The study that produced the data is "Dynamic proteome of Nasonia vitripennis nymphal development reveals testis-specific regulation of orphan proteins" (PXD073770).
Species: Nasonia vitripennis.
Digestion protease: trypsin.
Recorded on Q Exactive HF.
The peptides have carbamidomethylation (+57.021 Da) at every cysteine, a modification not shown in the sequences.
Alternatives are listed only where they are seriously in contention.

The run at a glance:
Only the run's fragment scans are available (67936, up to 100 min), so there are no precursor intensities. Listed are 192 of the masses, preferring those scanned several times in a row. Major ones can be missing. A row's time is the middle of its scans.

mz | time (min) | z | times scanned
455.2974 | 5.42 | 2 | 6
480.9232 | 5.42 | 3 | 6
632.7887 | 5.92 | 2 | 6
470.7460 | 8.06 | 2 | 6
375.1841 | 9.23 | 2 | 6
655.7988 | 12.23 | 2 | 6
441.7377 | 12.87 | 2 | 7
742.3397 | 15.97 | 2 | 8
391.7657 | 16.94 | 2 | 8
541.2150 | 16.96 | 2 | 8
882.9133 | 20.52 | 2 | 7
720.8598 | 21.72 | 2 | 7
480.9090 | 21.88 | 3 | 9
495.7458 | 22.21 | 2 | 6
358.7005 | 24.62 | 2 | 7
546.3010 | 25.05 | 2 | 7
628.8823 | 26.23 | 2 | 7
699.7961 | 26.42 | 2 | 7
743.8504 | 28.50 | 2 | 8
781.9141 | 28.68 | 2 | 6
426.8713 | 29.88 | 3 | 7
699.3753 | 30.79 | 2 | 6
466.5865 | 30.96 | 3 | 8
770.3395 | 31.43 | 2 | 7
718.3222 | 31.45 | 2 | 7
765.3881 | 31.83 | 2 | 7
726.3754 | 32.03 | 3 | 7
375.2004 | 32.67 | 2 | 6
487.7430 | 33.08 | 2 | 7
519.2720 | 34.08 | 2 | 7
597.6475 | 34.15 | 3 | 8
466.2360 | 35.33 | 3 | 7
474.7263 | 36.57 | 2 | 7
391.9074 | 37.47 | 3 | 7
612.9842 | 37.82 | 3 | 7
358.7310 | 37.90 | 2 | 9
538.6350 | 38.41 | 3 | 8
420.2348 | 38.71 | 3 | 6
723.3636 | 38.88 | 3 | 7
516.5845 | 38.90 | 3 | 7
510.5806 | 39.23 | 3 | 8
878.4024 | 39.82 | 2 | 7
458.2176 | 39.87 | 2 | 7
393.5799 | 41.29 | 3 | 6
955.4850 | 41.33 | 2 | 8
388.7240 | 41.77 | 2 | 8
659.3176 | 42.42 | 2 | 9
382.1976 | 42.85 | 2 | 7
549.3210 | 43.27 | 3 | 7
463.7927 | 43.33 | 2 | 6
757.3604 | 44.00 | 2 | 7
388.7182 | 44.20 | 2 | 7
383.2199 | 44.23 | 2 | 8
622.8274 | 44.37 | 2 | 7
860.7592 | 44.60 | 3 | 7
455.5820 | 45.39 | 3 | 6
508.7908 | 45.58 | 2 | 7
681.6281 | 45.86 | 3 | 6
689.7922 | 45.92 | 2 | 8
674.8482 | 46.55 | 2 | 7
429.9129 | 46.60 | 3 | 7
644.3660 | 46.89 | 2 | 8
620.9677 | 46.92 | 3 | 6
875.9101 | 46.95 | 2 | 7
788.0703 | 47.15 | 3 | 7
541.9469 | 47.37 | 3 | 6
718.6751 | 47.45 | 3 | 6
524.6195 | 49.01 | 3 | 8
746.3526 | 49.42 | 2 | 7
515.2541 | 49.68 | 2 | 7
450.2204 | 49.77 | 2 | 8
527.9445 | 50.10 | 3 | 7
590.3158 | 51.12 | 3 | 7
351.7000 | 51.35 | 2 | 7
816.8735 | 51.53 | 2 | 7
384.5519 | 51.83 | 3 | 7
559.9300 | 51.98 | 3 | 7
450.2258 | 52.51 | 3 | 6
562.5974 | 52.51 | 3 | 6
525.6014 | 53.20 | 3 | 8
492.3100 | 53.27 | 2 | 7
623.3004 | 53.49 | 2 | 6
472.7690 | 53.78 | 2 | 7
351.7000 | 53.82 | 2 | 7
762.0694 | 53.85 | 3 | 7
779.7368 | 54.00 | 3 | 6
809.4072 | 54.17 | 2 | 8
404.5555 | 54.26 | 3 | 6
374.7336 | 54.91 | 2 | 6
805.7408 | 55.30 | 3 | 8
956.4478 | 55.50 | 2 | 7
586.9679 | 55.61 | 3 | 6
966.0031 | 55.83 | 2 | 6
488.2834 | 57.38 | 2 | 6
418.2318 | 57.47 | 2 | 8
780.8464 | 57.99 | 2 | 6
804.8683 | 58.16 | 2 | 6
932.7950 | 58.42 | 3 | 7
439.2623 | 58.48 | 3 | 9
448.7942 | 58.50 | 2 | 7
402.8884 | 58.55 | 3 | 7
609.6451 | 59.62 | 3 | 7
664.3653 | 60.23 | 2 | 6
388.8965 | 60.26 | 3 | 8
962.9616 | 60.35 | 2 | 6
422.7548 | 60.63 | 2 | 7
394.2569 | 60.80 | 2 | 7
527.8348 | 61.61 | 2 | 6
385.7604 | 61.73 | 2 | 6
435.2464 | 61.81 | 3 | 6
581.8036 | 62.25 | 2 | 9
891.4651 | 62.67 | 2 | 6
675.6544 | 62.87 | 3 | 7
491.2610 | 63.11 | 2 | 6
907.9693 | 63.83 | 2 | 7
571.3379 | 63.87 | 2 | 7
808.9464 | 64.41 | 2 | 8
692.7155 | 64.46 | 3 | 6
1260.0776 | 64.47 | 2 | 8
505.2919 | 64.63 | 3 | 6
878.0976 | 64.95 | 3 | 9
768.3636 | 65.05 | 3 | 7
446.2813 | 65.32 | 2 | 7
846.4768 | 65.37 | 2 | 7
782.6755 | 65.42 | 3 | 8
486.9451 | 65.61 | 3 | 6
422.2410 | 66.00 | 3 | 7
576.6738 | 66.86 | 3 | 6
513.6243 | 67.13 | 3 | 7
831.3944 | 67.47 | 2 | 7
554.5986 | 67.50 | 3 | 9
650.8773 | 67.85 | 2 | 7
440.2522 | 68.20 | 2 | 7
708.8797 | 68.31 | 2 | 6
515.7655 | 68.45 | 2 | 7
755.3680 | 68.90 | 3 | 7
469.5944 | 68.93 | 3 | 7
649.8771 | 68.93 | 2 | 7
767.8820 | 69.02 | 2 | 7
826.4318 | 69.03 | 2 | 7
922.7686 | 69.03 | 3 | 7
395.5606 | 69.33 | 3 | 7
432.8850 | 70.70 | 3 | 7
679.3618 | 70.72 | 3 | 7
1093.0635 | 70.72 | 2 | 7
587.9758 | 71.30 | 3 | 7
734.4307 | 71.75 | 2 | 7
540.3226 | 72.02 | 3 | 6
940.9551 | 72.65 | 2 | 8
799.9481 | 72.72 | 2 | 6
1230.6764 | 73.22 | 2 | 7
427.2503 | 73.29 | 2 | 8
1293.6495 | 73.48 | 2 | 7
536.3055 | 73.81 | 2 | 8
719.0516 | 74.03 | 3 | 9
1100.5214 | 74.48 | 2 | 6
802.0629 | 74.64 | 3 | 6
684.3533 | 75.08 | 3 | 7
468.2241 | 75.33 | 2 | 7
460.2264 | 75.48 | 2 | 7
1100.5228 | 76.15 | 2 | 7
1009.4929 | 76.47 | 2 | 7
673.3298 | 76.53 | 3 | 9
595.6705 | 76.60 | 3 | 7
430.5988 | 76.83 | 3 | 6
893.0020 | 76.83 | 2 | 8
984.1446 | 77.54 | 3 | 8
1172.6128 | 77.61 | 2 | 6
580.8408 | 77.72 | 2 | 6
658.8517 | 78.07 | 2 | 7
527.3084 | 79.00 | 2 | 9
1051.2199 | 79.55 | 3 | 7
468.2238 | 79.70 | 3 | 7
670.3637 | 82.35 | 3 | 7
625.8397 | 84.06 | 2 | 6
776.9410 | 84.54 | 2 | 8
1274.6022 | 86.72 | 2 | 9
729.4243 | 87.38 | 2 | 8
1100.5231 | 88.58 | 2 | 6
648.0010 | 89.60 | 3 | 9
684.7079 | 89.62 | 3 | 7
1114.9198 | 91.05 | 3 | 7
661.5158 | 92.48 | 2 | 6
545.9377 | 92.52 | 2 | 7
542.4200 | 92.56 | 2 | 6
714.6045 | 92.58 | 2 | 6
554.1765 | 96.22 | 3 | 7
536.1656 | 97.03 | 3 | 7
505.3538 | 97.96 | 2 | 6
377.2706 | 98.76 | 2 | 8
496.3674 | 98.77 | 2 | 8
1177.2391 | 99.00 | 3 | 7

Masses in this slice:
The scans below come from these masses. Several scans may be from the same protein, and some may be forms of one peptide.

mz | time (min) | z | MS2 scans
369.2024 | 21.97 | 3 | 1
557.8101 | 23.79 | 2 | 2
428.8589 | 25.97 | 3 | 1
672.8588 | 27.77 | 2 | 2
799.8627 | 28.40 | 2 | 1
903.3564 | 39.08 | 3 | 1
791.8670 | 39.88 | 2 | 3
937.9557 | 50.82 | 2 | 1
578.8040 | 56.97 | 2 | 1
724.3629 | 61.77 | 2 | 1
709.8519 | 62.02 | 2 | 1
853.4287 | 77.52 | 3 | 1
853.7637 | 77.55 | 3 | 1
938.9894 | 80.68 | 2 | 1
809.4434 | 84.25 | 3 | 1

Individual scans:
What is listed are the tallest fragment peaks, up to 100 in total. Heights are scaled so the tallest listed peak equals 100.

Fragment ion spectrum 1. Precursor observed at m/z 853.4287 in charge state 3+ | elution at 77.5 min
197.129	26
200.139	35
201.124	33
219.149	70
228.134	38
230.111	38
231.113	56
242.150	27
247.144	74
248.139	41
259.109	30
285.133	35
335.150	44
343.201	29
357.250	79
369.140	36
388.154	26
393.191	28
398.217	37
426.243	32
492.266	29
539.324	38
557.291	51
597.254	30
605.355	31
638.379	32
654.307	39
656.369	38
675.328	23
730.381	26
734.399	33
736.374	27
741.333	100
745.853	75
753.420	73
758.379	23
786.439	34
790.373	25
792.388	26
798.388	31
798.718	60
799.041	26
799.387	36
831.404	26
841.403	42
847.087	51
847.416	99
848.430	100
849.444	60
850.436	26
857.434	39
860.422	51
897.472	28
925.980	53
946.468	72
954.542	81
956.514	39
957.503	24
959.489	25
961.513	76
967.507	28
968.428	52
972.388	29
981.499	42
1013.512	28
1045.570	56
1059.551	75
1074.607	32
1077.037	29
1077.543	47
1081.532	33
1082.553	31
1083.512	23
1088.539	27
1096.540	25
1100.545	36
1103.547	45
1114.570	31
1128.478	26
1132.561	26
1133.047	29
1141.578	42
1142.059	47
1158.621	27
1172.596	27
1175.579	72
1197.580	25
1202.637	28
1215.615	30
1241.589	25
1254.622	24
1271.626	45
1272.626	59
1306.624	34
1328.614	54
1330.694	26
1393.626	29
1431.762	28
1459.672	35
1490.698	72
Match: QFESSQGPQHTQQLLNEIVSMR isolated at M+1 [medium] / Q(deam)FESSQGPQHTQQLLNEIVSMR [very low]
A deamidated peptide is hard to tell from a heavier isotope of the unmodified one.
Marked peaks, assuming the first: {"393.19": "y3", "492.27": "y4", "605.36": "y5", "734.40": "y6", "848.43": "y7", "961.51": "y8", "1074.61": "y9", "1202.64": "y10", "1330.69": "y11", "1431.76": "y12", "897.47": "y15(2+)", "925.98": "y16(2+)", "1077.04": "y19(2+)", "1141.58": "y20(2+)", "831.40": "y7-NH3", "981.50": "y17-NH3(2+)", "1132.56": "y20-H2O(2+)", "1133.05": "y20-NH3(2+)", "259.11": "b2-NH3", "388.15": "b3-NH3", "972.39": "b9-NH3", "790.37": "b14-NH3(2+)", "968.43": "b17-NH3(2+)", "248.14": "a2", "847.09": "precursor-H2O(3+)", "847.42": "precursor-NH3(3+)", "1077.54": "y19(2+)+i"}

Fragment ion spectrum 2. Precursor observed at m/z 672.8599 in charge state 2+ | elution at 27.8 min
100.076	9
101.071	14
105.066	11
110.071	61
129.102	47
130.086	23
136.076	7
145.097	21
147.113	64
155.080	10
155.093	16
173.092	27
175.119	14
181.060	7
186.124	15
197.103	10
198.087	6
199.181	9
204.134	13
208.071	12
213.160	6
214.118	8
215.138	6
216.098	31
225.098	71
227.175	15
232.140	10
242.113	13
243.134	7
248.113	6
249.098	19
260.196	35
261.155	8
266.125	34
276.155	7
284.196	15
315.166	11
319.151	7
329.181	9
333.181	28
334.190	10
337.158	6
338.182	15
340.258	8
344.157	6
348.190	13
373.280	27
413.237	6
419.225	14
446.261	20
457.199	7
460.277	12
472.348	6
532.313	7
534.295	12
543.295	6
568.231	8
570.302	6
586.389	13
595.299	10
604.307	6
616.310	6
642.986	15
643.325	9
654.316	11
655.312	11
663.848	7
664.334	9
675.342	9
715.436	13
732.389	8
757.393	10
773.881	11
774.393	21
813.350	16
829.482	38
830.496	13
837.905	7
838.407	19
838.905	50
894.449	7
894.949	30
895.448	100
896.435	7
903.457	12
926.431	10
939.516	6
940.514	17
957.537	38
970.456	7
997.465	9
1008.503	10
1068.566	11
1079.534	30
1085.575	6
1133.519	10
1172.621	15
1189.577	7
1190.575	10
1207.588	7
Match: ATSQQNENVIIK [high]
Marked peaks: {"147.11": "y1", "260.20": "y2", "373.28": "y3", "472.35": "y4", "586.39": "y5", "715.44": "y6", "829.48": "y7", "957.54": "y8", "1085.58": "y9", "543.30": "y9(2+)", "1172.62": "y10", "173.09": "b2", "129.10": "y1-H2O", "130.09": "y1-NH3", "939.52": "y8-H2O", "940.51": "y8-NH3", "1068.57": "y9-NH3", "534.30": "y9-H2O(2+)", "155.08": "b2-H2O", "242.11": "b3-H2O", "145.10": "a2", "663.85": "precursor-H2O(2+)", "664.33": "precursor-NH3(2+)", "344.16": "int(SQQ)", "101.07": "Imm-Q"}
Likely also present: HQAFEAEIASNK (2+), giving y2 261.16, b2 266.13, y3 348.19, y4 419.23, y7 732.39, b7 813.35, b8 926.43, y9 1008.50, y10 1079.53, y11 1207.59

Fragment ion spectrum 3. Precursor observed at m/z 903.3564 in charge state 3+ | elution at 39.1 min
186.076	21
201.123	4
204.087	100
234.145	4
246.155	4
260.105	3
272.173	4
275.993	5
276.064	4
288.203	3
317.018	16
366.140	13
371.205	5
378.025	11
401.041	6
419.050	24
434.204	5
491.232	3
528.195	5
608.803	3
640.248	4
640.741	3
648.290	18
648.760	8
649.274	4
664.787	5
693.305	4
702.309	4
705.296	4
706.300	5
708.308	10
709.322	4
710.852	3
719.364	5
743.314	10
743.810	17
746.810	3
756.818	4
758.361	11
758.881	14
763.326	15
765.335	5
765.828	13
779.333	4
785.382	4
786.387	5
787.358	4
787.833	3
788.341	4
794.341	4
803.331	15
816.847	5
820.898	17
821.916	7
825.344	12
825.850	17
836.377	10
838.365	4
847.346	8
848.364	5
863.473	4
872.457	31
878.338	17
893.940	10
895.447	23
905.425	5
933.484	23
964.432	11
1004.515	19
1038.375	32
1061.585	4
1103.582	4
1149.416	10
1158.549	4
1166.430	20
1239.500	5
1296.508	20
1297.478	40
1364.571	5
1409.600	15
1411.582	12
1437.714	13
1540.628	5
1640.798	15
Match: CYRVEQQCDGIMQCDDGTDEAR isolated at M+2 [high]
Marked peaks: {"246.16": "y2", "648.29": "y6", "763.33": "y7", "878.34": "y8", "1038.38": "y9", "1166.43": "y10", "1297.48": "y11", "708.31": "b5", "836.38": "b6", "964.43": "b7", "1239.50": "b9", "1296.51": "b10", "648.76": "b10(2+)", "1409.60": "b11", "705.30": "b11(2+)", "1540.63": "b12", "1149.42": "y10-NH3", "640.74": "y11-NH3(2+)", "640.25": "b10-NH3(2+)", "825.85": "b13-H2O(2+)"}

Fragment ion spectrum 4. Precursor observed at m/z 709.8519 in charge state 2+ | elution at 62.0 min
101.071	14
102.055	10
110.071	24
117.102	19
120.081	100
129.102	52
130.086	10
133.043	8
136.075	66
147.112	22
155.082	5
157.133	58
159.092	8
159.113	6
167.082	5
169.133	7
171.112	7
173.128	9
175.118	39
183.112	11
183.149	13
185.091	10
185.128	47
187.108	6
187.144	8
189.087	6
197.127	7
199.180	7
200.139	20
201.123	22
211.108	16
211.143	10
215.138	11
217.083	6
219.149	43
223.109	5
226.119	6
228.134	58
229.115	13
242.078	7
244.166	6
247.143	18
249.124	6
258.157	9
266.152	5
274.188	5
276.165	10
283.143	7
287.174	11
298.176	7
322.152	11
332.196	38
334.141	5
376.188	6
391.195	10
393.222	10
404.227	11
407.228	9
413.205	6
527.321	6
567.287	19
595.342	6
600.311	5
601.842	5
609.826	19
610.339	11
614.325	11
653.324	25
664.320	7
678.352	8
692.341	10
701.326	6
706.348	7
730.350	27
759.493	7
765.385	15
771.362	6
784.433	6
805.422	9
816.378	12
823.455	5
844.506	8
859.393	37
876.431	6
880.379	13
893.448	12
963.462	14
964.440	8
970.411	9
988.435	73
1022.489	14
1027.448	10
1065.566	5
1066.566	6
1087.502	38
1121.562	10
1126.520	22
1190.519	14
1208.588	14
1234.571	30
Match: AIFVEEYYQTR [high]
Marked peaks: {"175.12": "y1", "276.17": "y2", "404.23": "y3", "567.29": "y4", "730.35": "y5", "859.39": "y6", "988.44": "y7", "1087.50": "y8", "1234.57": "y9", "185.13": "b2", "332.20": "b3", "258.16": "y2-H2O", "157.13": "a2", "219.15": "int(FV-CO)", "247.14": "int(FV)", "376.19": "int(FVE)", "101.07": "Imm-Q", "102.06": "Imm-E", "120.08": "Imm-F", "136.08": "Imm-Y"}
Likely also present: VQYFSELNDM(ox)R (2+), giving b2 228.13, y2 322.15, b3 391.20, y7 880.38, y8 1027.45, y9 1190.52

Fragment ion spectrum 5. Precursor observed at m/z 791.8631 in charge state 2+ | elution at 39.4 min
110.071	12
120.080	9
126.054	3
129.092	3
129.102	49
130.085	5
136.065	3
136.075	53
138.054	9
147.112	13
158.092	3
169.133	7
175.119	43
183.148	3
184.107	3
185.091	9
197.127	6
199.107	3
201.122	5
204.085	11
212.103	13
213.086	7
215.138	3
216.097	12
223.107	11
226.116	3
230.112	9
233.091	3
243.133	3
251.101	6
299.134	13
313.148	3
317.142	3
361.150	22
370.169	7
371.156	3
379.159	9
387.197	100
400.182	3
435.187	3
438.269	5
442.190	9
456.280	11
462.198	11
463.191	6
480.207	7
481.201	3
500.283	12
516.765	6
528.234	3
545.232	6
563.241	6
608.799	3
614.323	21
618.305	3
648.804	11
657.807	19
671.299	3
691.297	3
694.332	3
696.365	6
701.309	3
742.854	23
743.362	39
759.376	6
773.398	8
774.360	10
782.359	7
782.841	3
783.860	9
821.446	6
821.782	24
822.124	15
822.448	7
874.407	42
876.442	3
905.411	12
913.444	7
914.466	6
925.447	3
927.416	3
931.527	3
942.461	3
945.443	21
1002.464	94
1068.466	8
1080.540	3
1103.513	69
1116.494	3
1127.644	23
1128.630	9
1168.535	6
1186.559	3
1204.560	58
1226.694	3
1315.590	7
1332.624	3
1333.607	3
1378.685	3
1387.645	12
Match: YSQTTGAMENIPDR [high]
Marked peaks: {"175.12": "y1", "387.20": "y3", "500.28": "y4", "614.32": "y5", "743.36": "y6", "874.41": "y7", "945.44": "y8", "1002.46": "y9", "1103.51": "y10", "1204.56": "y11", "1332.62": "y12", "251.10": "b2", "379.16": "b3", "480.21": "b4", "158.09": "y1-NH3", "370.17": "y3-NH3", "1186.56": "y11-H2O", "1315.59": "y12-NH3", "657.81": "y12-H2O(2+)", "233.09": "b2-H2O", "361.15": "b3-H2O", "462.20": "b4-H2O", "563.24": "b5-H2O", "691.30": "b7-H2O", "223.11": "a2", "185.09": "int(PD-CO)", "212.10": "int(QT-H2O)", "213.09": "int(PD)", "216.10": "int(SQ)", "230.11": "int(QT)", "299.13": "int(SQT-H2O)", "317.14": "int(SQT)", "136.08": "Imm-Y"}

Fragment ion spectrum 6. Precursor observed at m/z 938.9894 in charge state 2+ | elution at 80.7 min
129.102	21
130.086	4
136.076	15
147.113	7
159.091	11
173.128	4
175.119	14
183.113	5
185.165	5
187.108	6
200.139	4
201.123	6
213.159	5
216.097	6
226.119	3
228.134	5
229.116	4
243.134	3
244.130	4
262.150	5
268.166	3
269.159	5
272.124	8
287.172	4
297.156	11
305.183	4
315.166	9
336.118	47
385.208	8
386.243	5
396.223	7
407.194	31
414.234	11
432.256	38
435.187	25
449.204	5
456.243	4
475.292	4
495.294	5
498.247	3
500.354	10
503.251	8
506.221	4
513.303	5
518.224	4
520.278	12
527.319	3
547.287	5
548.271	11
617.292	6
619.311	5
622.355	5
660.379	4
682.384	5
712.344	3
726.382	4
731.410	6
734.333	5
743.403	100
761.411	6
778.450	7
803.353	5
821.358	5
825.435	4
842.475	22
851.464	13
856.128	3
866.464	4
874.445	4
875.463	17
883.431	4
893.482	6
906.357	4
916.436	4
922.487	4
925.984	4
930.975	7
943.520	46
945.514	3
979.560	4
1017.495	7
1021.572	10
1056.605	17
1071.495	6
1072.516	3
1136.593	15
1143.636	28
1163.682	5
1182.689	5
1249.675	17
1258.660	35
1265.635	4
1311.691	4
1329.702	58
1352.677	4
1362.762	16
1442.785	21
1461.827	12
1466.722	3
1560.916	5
Match: YGDVIADSLTVPVN(deam)GISR [high]
Marked peaks: {"175.12": "y1", "262.15": "y2", "432.26": "y4", "547.29": "y5", "743.40": "y7", "842.48": "y8", "943.52": "y9", "1056.61": "y10", "1143.64": "y11", "1258.66": "y12", "1329.70": "y13", "1442.79": "y14", "336.12": "b3", "435.19": "b4", "548.27": "b5", "619.31": "b6", "734.33": "b7", "726.38": "y7-NH3", "1311.69": "y13-H2O", "803.35": "b8-H2O", "916.44": "b9-H2O", "1017.50": "b10-H2O", "407.19": "a4", "520.28": "a5", "173.13": "int(SL-CO)", "183.11": "int(SL-H2O)", "185.17": "int(VI-CO)", "201.12": "int(SL)", "213.16": "int(VI)", "272.12": "int(GDV)", "385.21": "int(GDVI)", "136.08": "Imm-Y"}

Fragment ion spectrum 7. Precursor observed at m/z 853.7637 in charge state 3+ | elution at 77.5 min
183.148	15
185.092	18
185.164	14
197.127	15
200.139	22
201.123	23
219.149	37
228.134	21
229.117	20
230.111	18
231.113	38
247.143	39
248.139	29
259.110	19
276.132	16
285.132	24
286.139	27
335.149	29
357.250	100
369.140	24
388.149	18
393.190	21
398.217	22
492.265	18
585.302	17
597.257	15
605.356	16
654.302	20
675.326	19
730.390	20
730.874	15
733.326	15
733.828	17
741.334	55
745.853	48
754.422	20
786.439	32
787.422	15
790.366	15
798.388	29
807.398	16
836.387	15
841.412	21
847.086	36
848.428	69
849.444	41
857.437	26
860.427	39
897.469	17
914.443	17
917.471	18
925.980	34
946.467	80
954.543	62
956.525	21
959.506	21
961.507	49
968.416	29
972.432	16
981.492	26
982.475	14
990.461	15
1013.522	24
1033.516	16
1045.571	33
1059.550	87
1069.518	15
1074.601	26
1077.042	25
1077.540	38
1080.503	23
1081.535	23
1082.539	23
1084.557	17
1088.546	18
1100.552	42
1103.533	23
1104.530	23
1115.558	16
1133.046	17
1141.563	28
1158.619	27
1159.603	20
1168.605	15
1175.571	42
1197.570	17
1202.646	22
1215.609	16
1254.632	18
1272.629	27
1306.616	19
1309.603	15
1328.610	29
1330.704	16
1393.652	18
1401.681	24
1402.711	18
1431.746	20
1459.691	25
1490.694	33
Match: QFESSQGPQHTQQLLNEIVSMR isolated at M+2 [medium] / Q(deam)FESSQGPQHTQQLLNEIVSMR isolated at M+1 [very low]
A deamidated peptide is hard to tell from a heavier isotope of the unmodified one.
Marked peaks, assuming the first: {"393.19": "y3", "492.27": "y4", "605.36": "y5", "848.43": "y7", "961.51": "y8", "1074.60": "y9", "1202.65": "y10", "1330.70": "y11", "1431.75": "y12", "897.47": "y15(2+)", "925.98": "y16(2+)", "1077.04": "y19(2+)", "1141.56": "y20(2+)", "276.13": "b2", "1033.52": "b18(2+)", "917.47": "y16-NH3(2+)", "981.49": "y17-NH3(2+)", "1133.05": "y20-NH3(2+)", "259.11": "b2-NH3", "388.15": "b3-NH3", "733.33": "b13-H2O(2+)", "733.83": "b13-NH3(2+)", "790.37": "b14-NH3(2+)", "248.14": "a2", "847.09": "precursor-H2O(3+)", "1077.54": "y19(2+)+i"}

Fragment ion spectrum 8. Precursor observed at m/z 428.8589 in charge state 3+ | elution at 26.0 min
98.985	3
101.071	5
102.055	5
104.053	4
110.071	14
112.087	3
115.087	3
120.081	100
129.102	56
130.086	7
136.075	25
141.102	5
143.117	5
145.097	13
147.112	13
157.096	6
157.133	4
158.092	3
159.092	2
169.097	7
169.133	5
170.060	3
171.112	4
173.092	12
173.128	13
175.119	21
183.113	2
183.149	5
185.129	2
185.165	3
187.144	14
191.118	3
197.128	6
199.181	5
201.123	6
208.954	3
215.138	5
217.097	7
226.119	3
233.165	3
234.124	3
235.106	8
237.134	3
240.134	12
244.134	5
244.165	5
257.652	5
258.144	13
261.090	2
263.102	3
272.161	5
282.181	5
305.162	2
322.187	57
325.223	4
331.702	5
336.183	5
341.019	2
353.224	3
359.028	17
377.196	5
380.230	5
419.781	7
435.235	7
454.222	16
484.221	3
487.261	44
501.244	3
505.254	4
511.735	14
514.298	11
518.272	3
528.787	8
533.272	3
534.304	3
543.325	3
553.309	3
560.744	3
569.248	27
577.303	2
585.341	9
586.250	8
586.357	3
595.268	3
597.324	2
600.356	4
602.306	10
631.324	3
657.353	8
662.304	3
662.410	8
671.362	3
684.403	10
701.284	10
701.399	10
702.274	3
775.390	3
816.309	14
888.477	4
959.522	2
Match: FDDGREQDFR [high]
Marked peaks: {"175.12": "y1", "322.19": "y2", "454.22": "y7(2+)", "511.74": "y8(2+)", "569.25": "y9(2+)", "263.10": "b2", "158.09": "y1-NH3", "305.16": "y2-NH3", "235.11": "a2", "101.07": "Imm-Q", "102.06": "Imm-E", "112.09": "Imm-R-NH3", "120.08": "Imm-F"}
Likely also present: KFNQYPQAMR (3+), giving y3 377.20, y4 505.25, b4 518.27, y5 602.31

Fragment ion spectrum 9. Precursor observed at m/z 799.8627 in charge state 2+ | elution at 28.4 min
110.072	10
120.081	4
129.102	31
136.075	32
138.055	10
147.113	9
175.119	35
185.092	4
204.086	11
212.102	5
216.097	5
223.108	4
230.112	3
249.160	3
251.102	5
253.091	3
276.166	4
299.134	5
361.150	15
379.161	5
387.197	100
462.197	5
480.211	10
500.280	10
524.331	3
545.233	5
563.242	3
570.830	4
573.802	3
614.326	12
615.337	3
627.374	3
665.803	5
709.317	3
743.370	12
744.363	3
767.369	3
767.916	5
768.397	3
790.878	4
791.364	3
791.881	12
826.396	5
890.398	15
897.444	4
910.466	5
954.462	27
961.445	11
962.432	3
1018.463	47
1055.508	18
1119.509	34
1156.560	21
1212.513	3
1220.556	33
Against scan 5, this peptide measures about 16.00 Da heavier. The peaks in common include scan 5's b2, b3, b4, y1, y3, y4, y5 and y6. Shifted by that mass: that scan's y7 to 890.40, y8 to 961.45, y9 to 1018.46, y10 to 1119.51, y11 to 1220.56.
Match: YSQTTGAM(ox)ENIPDR [high]
Marked peaks: {"175.12": "y1", "387.20": "y3", "500.28": "y4", "614.33": "y5", "743.37": "y6", "890.40": "y7", "961.45": "y8", "1018.46": "y9", "1119.51": "y10", "1220.56": "y11", "251.10": "b2", "379.16": "b3", "480.21": "b4", "709.32": "b7", "1212.51": "b11", "897.44": "y8-CH4SO", "954.46": "y9-CH4SO", "1055.51": "y10-CH4SO", "1156.56": "y11-CH4SO", "665.80": "y12-H2O(2+)", "361.15": "b3-H2O", "462.20": "b4-H2O", "563.24": "b5-H2O", "223.11": "a2", "212.10": "int(QT-H2O)", "216.10": "int(SQ)", "230.11": "int(QT)", "136.08": "Imm-Y"}

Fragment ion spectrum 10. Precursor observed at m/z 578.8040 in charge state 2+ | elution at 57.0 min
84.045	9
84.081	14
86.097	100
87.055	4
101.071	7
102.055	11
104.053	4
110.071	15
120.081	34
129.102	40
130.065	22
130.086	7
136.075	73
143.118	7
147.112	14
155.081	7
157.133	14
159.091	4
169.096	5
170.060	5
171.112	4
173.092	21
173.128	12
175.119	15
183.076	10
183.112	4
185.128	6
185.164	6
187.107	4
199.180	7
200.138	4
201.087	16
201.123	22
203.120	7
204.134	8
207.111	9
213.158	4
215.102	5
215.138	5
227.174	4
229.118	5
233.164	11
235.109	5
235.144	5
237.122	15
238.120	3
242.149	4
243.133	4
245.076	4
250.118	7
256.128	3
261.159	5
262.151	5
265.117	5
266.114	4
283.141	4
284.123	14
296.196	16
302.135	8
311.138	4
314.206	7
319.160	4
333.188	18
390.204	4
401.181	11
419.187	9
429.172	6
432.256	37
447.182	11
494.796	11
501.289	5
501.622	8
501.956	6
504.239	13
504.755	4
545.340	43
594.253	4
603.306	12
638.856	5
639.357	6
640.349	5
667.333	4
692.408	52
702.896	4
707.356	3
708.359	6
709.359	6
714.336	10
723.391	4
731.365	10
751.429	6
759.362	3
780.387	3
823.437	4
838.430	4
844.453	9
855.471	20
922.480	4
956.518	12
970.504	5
Match: EATYFIVASR [high]
Marked peaks: {"175.12": "y1", "262.15": "y2", "333.19": "y3", "432.26": "y4", "545.34": "y5", "692.41": "y6", "855.47": "y7", "956.52": "y8", "201.09": "b2", "302.14": "b3", "183.08": "b2-H2O", "284.12": "b3-H2O", "594.25": "b5-H2O", "102.06": "a1", "173.09": "a2", "143.12": "int(VA-CO)", "171.11": "int(VA)", "185.16": "int(IV-CO)", "213.16": "int(IV)", "233.16": "int(FI-CO)", "237.12": "int(TY-CO)", "261.16": "int(FI)", "265.12": "int(TY)", "283.14": "int(YF-CO)", "311.14": "int(YF)", "84.05": "Imm-E-H2O", "86.10": "Imm-L/I", "120.08": "Imm-F", "136.08": "Imm-Y"}
Likely also present: LSLLQVGQDGK (2+), giving y1 147.11, b2 201.12, y2 204.13, b3 314.21, y3 319.16, y5 504.24, y6 603.31, y7 731.37, y8 844.45

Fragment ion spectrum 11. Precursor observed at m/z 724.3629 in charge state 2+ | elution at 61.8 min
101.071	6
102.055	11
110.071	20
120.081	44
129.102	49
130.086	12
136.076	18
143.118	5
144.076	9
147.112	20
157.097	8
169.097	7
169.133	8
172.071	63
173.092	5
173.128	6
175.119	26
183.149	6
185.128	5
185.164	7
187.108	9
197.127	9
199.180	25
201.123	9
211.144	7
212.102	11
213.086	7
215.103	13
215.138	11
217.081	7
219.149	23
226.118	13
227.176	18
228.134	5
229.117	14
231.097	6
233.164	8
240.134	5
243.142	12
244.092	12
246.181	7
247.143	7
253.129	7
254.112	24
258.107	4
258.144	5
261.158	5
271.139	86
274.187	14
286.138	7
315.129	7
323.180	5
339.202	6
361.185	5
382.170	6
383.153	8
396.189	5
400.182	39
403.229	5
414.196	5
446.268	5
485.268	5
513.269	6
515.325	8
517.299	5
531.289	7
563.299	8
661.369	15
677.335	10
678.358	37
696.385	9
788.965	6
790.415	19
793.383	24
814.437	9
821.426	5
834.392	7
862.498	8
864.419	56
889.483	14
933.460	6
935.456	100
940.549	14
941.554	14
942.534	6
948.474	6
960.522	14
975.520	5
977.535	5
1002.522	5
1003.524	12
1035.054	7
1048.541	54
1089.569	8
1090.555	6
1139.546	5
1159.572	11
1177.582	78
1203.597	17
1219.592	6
Match: NGVEIAADFQEVR [high]
Marked peaks: {"175.12": "y1", "274.19": "y2", "403.23": "y3", "531.29": "y4", "678.36": "y5", "793.38": "y6", "864.42": "y7", "935.46": "y8", "1048.54": "y9", "1177.58": "y10", "172.07": "b2", "271.14": "b3", "400.18": "b4", "513.27": "b5", "1159.57": "y10-H2O", "253.13": "b3-H2O", "254.11": "b3-NH3", "382.17": "b4-H2O", "383.15": "b4-NH3", "144.08": "a2", "243.14": "a3", "485.27": "a5", "129.10": "int(GV-CO)", "157.10": "int(GV)", "185.13": "int(IA)", "201.12": "int(VE-CO)", "229.12": "int(VE)", "258.11": "int(QE)", "286.14": "int(GVE)", "101.07": "Imm-Q", "102.06": "Imm-E", "120.08": "Imm-F"}

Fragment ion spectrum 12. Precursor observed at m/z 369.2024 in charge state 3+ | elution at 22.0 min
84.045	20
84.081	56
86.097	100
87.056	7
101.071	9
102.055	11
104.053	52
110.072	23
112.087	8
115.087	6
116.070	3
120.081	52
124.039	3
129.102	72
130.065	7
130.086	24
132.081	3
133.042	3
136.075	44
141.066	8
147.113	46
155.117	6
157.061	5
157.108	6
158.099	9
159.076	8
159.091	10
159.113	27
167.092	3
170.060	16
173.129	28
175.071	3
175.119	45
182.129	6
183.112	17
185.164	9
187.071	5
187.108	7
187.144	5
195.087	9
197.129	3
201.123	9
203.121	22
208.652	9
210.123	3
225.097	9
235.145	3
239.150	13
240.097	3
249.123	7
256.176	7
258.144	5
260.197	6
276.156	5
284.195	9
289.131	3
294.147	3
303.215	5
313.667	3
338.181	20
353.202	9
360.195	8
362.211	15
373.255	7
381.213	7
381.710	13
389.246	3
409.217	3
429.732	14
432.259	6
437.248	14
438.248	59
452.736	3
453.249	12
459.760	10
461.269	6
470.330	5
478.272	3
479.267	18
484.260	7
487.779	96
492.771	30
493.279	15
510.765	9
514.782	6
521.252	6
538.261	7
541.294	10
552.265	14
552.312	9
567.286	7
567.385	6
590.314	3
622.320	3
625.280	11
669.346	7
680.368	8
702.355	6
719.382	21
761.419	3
Match: MVRPGQVYR [high]
Marked peaks: {"175.12": "y1", "338.18": "y2", "437.25": "y3", "622.32": "y5", "719.38": "y6", "360.20": "y6(2+)", "438.25": "y7(2+)", "487.78": "y8(2+)", "541.29": "b5", "669.35": "b6", "157.11": "y1-H2O", "702.36": "y6-NH3", "429.73": "y7-NH3(2+)", "479.27": "y8-NH3(2+)", "203.12": "a2", "84.05": "Imm-Q-NH3", "101.07": "Imm-Q", "104.05": "Imm-M", "112.09": "Imm-R-NH3", "136.08": "Imm-Y"}

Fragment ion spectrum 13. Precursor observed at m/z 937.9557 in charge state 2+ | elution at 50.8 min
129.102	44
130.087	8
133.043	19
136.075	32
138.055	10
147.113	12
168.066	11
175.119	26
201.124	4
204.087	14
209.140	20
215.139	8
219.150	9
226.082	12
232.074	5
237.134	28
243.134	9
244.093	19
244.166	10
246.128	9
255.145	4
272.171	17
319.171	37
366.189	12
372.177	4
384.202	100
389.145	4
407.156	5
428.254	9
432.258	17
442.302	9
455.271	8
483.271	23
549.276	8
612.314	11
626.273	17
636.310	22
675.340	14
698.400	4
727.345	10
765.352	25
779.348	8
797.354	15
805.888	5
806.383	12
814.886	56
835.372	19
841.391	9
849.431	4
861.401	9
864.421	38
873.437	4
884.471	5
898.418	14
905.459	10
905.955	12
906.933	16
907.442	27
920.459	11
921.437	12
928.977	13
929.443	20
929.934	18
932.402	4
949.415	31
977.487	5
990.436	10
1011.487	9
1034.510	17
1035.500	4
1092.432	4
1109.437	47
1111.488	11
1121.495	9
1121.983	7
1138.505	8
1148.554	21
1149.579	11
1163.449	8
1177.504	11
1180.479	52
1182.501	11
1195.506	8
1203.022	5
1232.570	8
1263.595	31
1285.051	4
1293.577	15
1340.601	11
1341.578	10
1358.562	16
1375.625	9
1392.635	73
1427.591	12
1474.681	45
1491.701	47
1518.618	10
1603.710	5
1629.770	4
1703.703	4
Match: FVHVEDNGIVESYNPR [high]
Marked peaks: {"175.12": "y1", "272.17": "y2", "549.28": "y4", "636.31": "y5", "765.35": "y6", "864.42": "y7", "1034.51": "y9", "1148.55": "y10", "1263.60": "y11", "1392.64": "y12", "1491.70": "y13", "814.89": "y14(2+)", "384.20": "b3", "483.27": "b4", "612.31": "b5", "727.35": "b6", "841.39": "b7", "1011.49": "b9", "255.15": "y2-NH3", "1375.63": "y12-NH3", "1474.68": "y13-NH3", "805.89": "y14-H2O(2+)", "806.38": "y14-NH3(2+)", "366.19": "b3-H2O", "219.15": "a2", "929.44": "precursor-NH3(2+)", "209.14": "int(VH-CO)", "237.13": "int(VH)", "136.08": "Imm-Y"}
Likely also present: ENYYARPEDGYCIACNCNEIGSR (3+), giving b2 244.09, y3 319.17, b3 407.16, y4 432.26, y6 675.34, b6 797.35, y7 835.37, y8 949.42, y9 1109.44, y10 1180.48, b10 1195.51, b11 1358.56

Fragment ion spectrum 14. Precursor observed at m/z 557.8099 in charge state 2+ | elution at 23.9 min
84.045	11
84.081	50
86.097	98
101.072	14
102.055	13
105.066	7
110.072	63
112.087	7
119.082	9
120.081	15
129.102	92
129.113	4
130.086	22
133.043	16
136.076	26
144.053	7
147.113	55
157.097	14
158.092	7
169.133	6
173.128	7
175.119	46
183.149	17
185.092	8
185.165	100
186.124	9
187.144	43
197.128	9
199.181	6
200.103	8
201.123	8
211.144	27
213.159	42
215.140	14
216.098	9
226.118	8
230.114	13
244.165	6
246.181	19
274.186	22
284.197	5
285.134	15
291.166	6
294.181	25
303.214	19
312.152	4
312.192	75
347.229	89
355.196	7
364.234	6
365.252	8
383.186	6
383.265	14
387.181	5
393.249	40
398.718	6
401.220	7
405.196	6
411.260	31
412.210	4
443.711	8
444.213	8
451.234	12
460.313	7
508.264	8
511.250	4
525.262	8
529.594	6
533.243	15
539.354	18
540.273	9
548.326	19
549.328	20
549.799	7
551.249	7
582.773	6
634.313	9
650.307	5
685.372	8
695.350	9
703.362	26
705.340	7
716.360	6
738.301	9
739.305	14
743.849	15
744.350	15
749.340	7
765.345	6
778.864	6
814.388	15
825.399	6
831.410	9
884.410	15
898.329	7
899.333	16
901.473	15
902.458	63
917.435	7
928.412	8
Match: VIAQGQIEEK [high]
Marked peaks: {"147.11": "y1", "405.20": "y3", "703.36": "y6", "902.46": "y8", "213.16": "b2", "284.20": "b3", "129.10": "y1-H2O", "130.09": "y1-NH3", "814.39": "y7-NH3", "185.17": "a2", "84.05": "Imm-E-H2O", "84.08": "Imm-K-NH3", "86.10": "Imm-L/I", "101.07": "Imm-Q", "102.06": "Imm-E"}

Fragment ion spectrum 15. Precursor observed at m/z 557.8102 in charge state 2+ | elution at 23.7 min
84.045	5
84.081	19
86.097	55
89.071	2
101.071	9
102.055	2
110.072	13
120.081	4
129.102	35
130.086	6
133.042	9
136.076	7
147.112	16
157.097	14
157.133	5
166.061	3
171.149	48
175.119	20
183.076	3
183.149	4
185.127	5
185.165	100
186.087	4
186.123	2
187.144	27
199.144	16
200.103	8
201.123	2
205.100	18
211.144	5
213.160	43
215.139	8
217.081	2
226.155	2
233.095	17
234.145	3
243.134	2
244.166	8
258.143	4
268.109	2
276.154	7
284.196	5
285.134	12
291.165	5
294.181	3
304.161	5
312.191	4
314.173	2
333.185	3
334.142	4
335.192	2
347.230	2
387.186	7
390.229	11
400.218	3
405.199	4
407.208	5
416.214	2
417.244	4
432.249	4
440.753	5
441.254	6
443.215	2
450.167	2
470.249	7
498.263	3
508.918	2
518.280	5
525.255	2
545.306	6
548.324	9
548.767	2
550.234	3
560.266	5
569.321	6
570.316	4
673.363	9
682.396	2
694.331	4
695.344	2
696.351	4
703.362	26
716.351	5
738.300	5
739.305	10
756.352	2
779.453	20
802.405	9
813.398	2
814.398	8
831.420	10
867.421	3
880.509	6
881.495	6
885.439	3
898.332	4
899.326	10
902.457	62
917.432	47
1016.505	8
Same precursor as scan 14 and at about the same time. The peaks in common include that scan's b2, b3, y1, y3, y6 and y8.
Match: VIAQGQIEEK [high]
Marked peaks: {"147.11": "y1", "276.15": "y2", "405.20": "y3", "518.28": "y4", "703.36": "y6", "831.42": "y7", "416.21": "y7(2+)", "902.46": "y8", "213.16": "b2", "284.20": "b3", "129.10": "y1-H2O", "130.09": "y1-NH3", "258.14": "y2-H2O", "387.19": "y3-H2O", "814.40": "y7-NH3", "407.21": "y7-H2O(2+)", "885.44": "y8-NH3", "443.22": "y8-NH3(2+)", "185.17": "a2", "84.05": "Imm-E-H2O", "84.08": "Imm-K-NH3", "86.10": "Imm-L/I", "101.07": "Imm-Q", "102.06": "Imm-E"}
Likely also present: VVDEQQIER (2+), giving y1 175.12, b2 199.14, y2 304.16, b3 314.17, y3 417.24, y4 545.31, y5 673.36, y6 802.41, y7 917.43, y8 1016.51

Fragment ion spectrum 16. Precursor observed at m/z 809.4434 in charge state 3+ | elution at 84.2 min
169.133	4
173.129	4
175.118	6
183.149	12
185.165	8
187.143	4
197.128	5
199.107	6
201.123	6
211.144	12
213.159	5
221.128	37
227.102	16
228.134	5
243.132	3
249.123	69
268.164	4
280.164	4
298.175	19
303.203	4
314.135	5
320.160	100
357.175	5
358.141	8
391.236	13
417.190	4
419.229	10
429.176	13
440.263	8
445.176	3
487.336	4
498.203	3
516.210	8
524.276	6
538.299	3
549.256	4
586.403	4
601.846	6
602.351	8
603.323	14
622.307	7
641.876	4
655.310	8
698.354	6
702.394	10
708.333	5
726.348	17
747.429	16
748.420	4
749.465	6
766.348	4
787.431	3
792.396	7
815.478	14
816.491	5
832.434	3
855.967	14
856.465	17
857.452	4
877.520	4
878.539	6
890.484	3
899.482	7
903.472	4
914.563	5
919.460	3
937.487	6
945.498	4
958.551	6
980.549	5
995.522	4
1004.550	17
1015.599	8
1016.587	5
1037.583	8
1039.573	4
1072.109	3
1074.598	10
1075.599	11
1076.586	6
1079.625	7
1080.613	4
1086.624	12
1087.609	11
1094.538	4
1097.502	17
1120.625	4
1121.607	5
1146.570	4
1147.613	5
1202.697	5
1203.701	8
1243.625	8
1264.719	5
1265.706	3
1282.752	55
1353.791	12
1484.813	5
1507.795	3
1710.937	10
Match: TFAVPLSPEMAPVATVLVYHVGK [high]
Marked peaks: {"303.20": "y3", "440.26": "y4", "603.32": "y5", "702.39": "y6", "815.48": "y7", "1015.60": "y9", "1086.62": "y10", "1282.75": "y12", "641.88": "y12(2+)", "1353.79": "y13", "1484.81": "y14", "1710.94": "y16", "855.97": "y16(2+)", "899.48": "y17(2+)", "1004.55": "y19(2+)", "249.12": "b2", "320.16": "b3", "419.23": "b4", "890.48": "y17-H2O(2+)", "221.13": "a2", "391.24": "a4", "169.13": "int(VP-CO)", "173.13": "int(LS-CO)", "183.15": "int(PL-CO)", "185.17": "int(VL-CO)", "197.13": "int(VP)", "199.11": "int(PE-CO)", "201.12": "int(LS)", "211.14": "int(PL)", "213.16": "int(VL)", "227.10": "int(PE)", "268.16": "int(AVP)", "280.16": "int(PLS-H2O)", "298.18": "int(PLS)", "314.14": "int(SPE)", "358.14": "int(PEM)", "445.18": "int(SPEM)", "655.31": "int(PLSPEM)", "856.47": "y16(2+)+i"}

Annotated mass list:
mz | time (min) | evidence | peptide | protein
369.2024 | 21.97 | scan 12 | MVRPGQVYR | CD109 antigen (A0A7M7QNJ2)
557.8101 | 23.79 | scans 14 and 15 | VIAQGQIEEK | CD109 antigen (A0A7M7QNJ2)
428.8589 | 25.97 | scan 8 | FDDGREQDFR | CD109 antigen (A0A7M7QNJ2)
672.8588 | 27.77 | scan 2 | ATSQQNENVIIK | CD109 antigen (A0A7M7QNJ2)
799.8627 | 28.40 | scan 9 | YSQTTGAM(ox)ENIPDR | CD109 antigen (A0A7M7QNJ2)
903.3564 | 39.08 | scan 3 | CYRVEQQCDGIMQCDDGTDEAR isolated at M+2 | CD109 antigen (A0A7M7QNJ2)
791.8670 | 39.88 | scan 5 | YSQTTGAMENIPDR | CD109 antigen (A0A7M7QNJ2)
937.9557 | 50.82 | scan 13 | FVHVEDNGIVESYNPR | CD109 antigen (A0A7M7QNJ2)
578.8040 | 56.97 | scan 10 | EATYFIVASR | CD109 antigen (A0A7M7QNJ2)
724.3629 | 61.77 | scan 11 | NGVEIAADFQEVR | CD109 antigen (A0A7M7QNJ2)
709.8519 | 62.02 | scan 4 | AIFVEEYYQTR | CD109 antigen (A0A7M7QNJ2)
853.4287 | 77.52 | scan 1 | QFESSQGPQHTQQLLNEIVSMR isolated at M+1 (uncertain) | CD109 antigen (A0A7M7QNJ2)
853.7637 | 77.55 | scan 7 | QFESSQGPQHTQQLLNEIVSMR isolated at M+2 (uncertain) | CD109 antigen (A0A7M7QNJ2)
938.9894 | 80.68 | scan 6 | YGDVIADSLTVPVN(deam)GISR | CD109 antigen (A0A7M7QNJ2)
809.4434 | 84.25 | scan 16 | TFAVPLSPEMAPVATVLVYHVGK | CD109 antigen (A0A7M7QNJ2)

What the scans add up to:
- Scans 1, 2, 3, 4, 5, 6, 7, 8, 9, 10, 11, 12, 13, 14, 15 and 16: 13 peptides of CD109 antigen (A0A7M7QNJ2). These scans cover residues 37-46, 99-129, 150-162, 291-311, 359-372, 535-556, 638-678, 810-831 and 957-972 of its 1684 residues.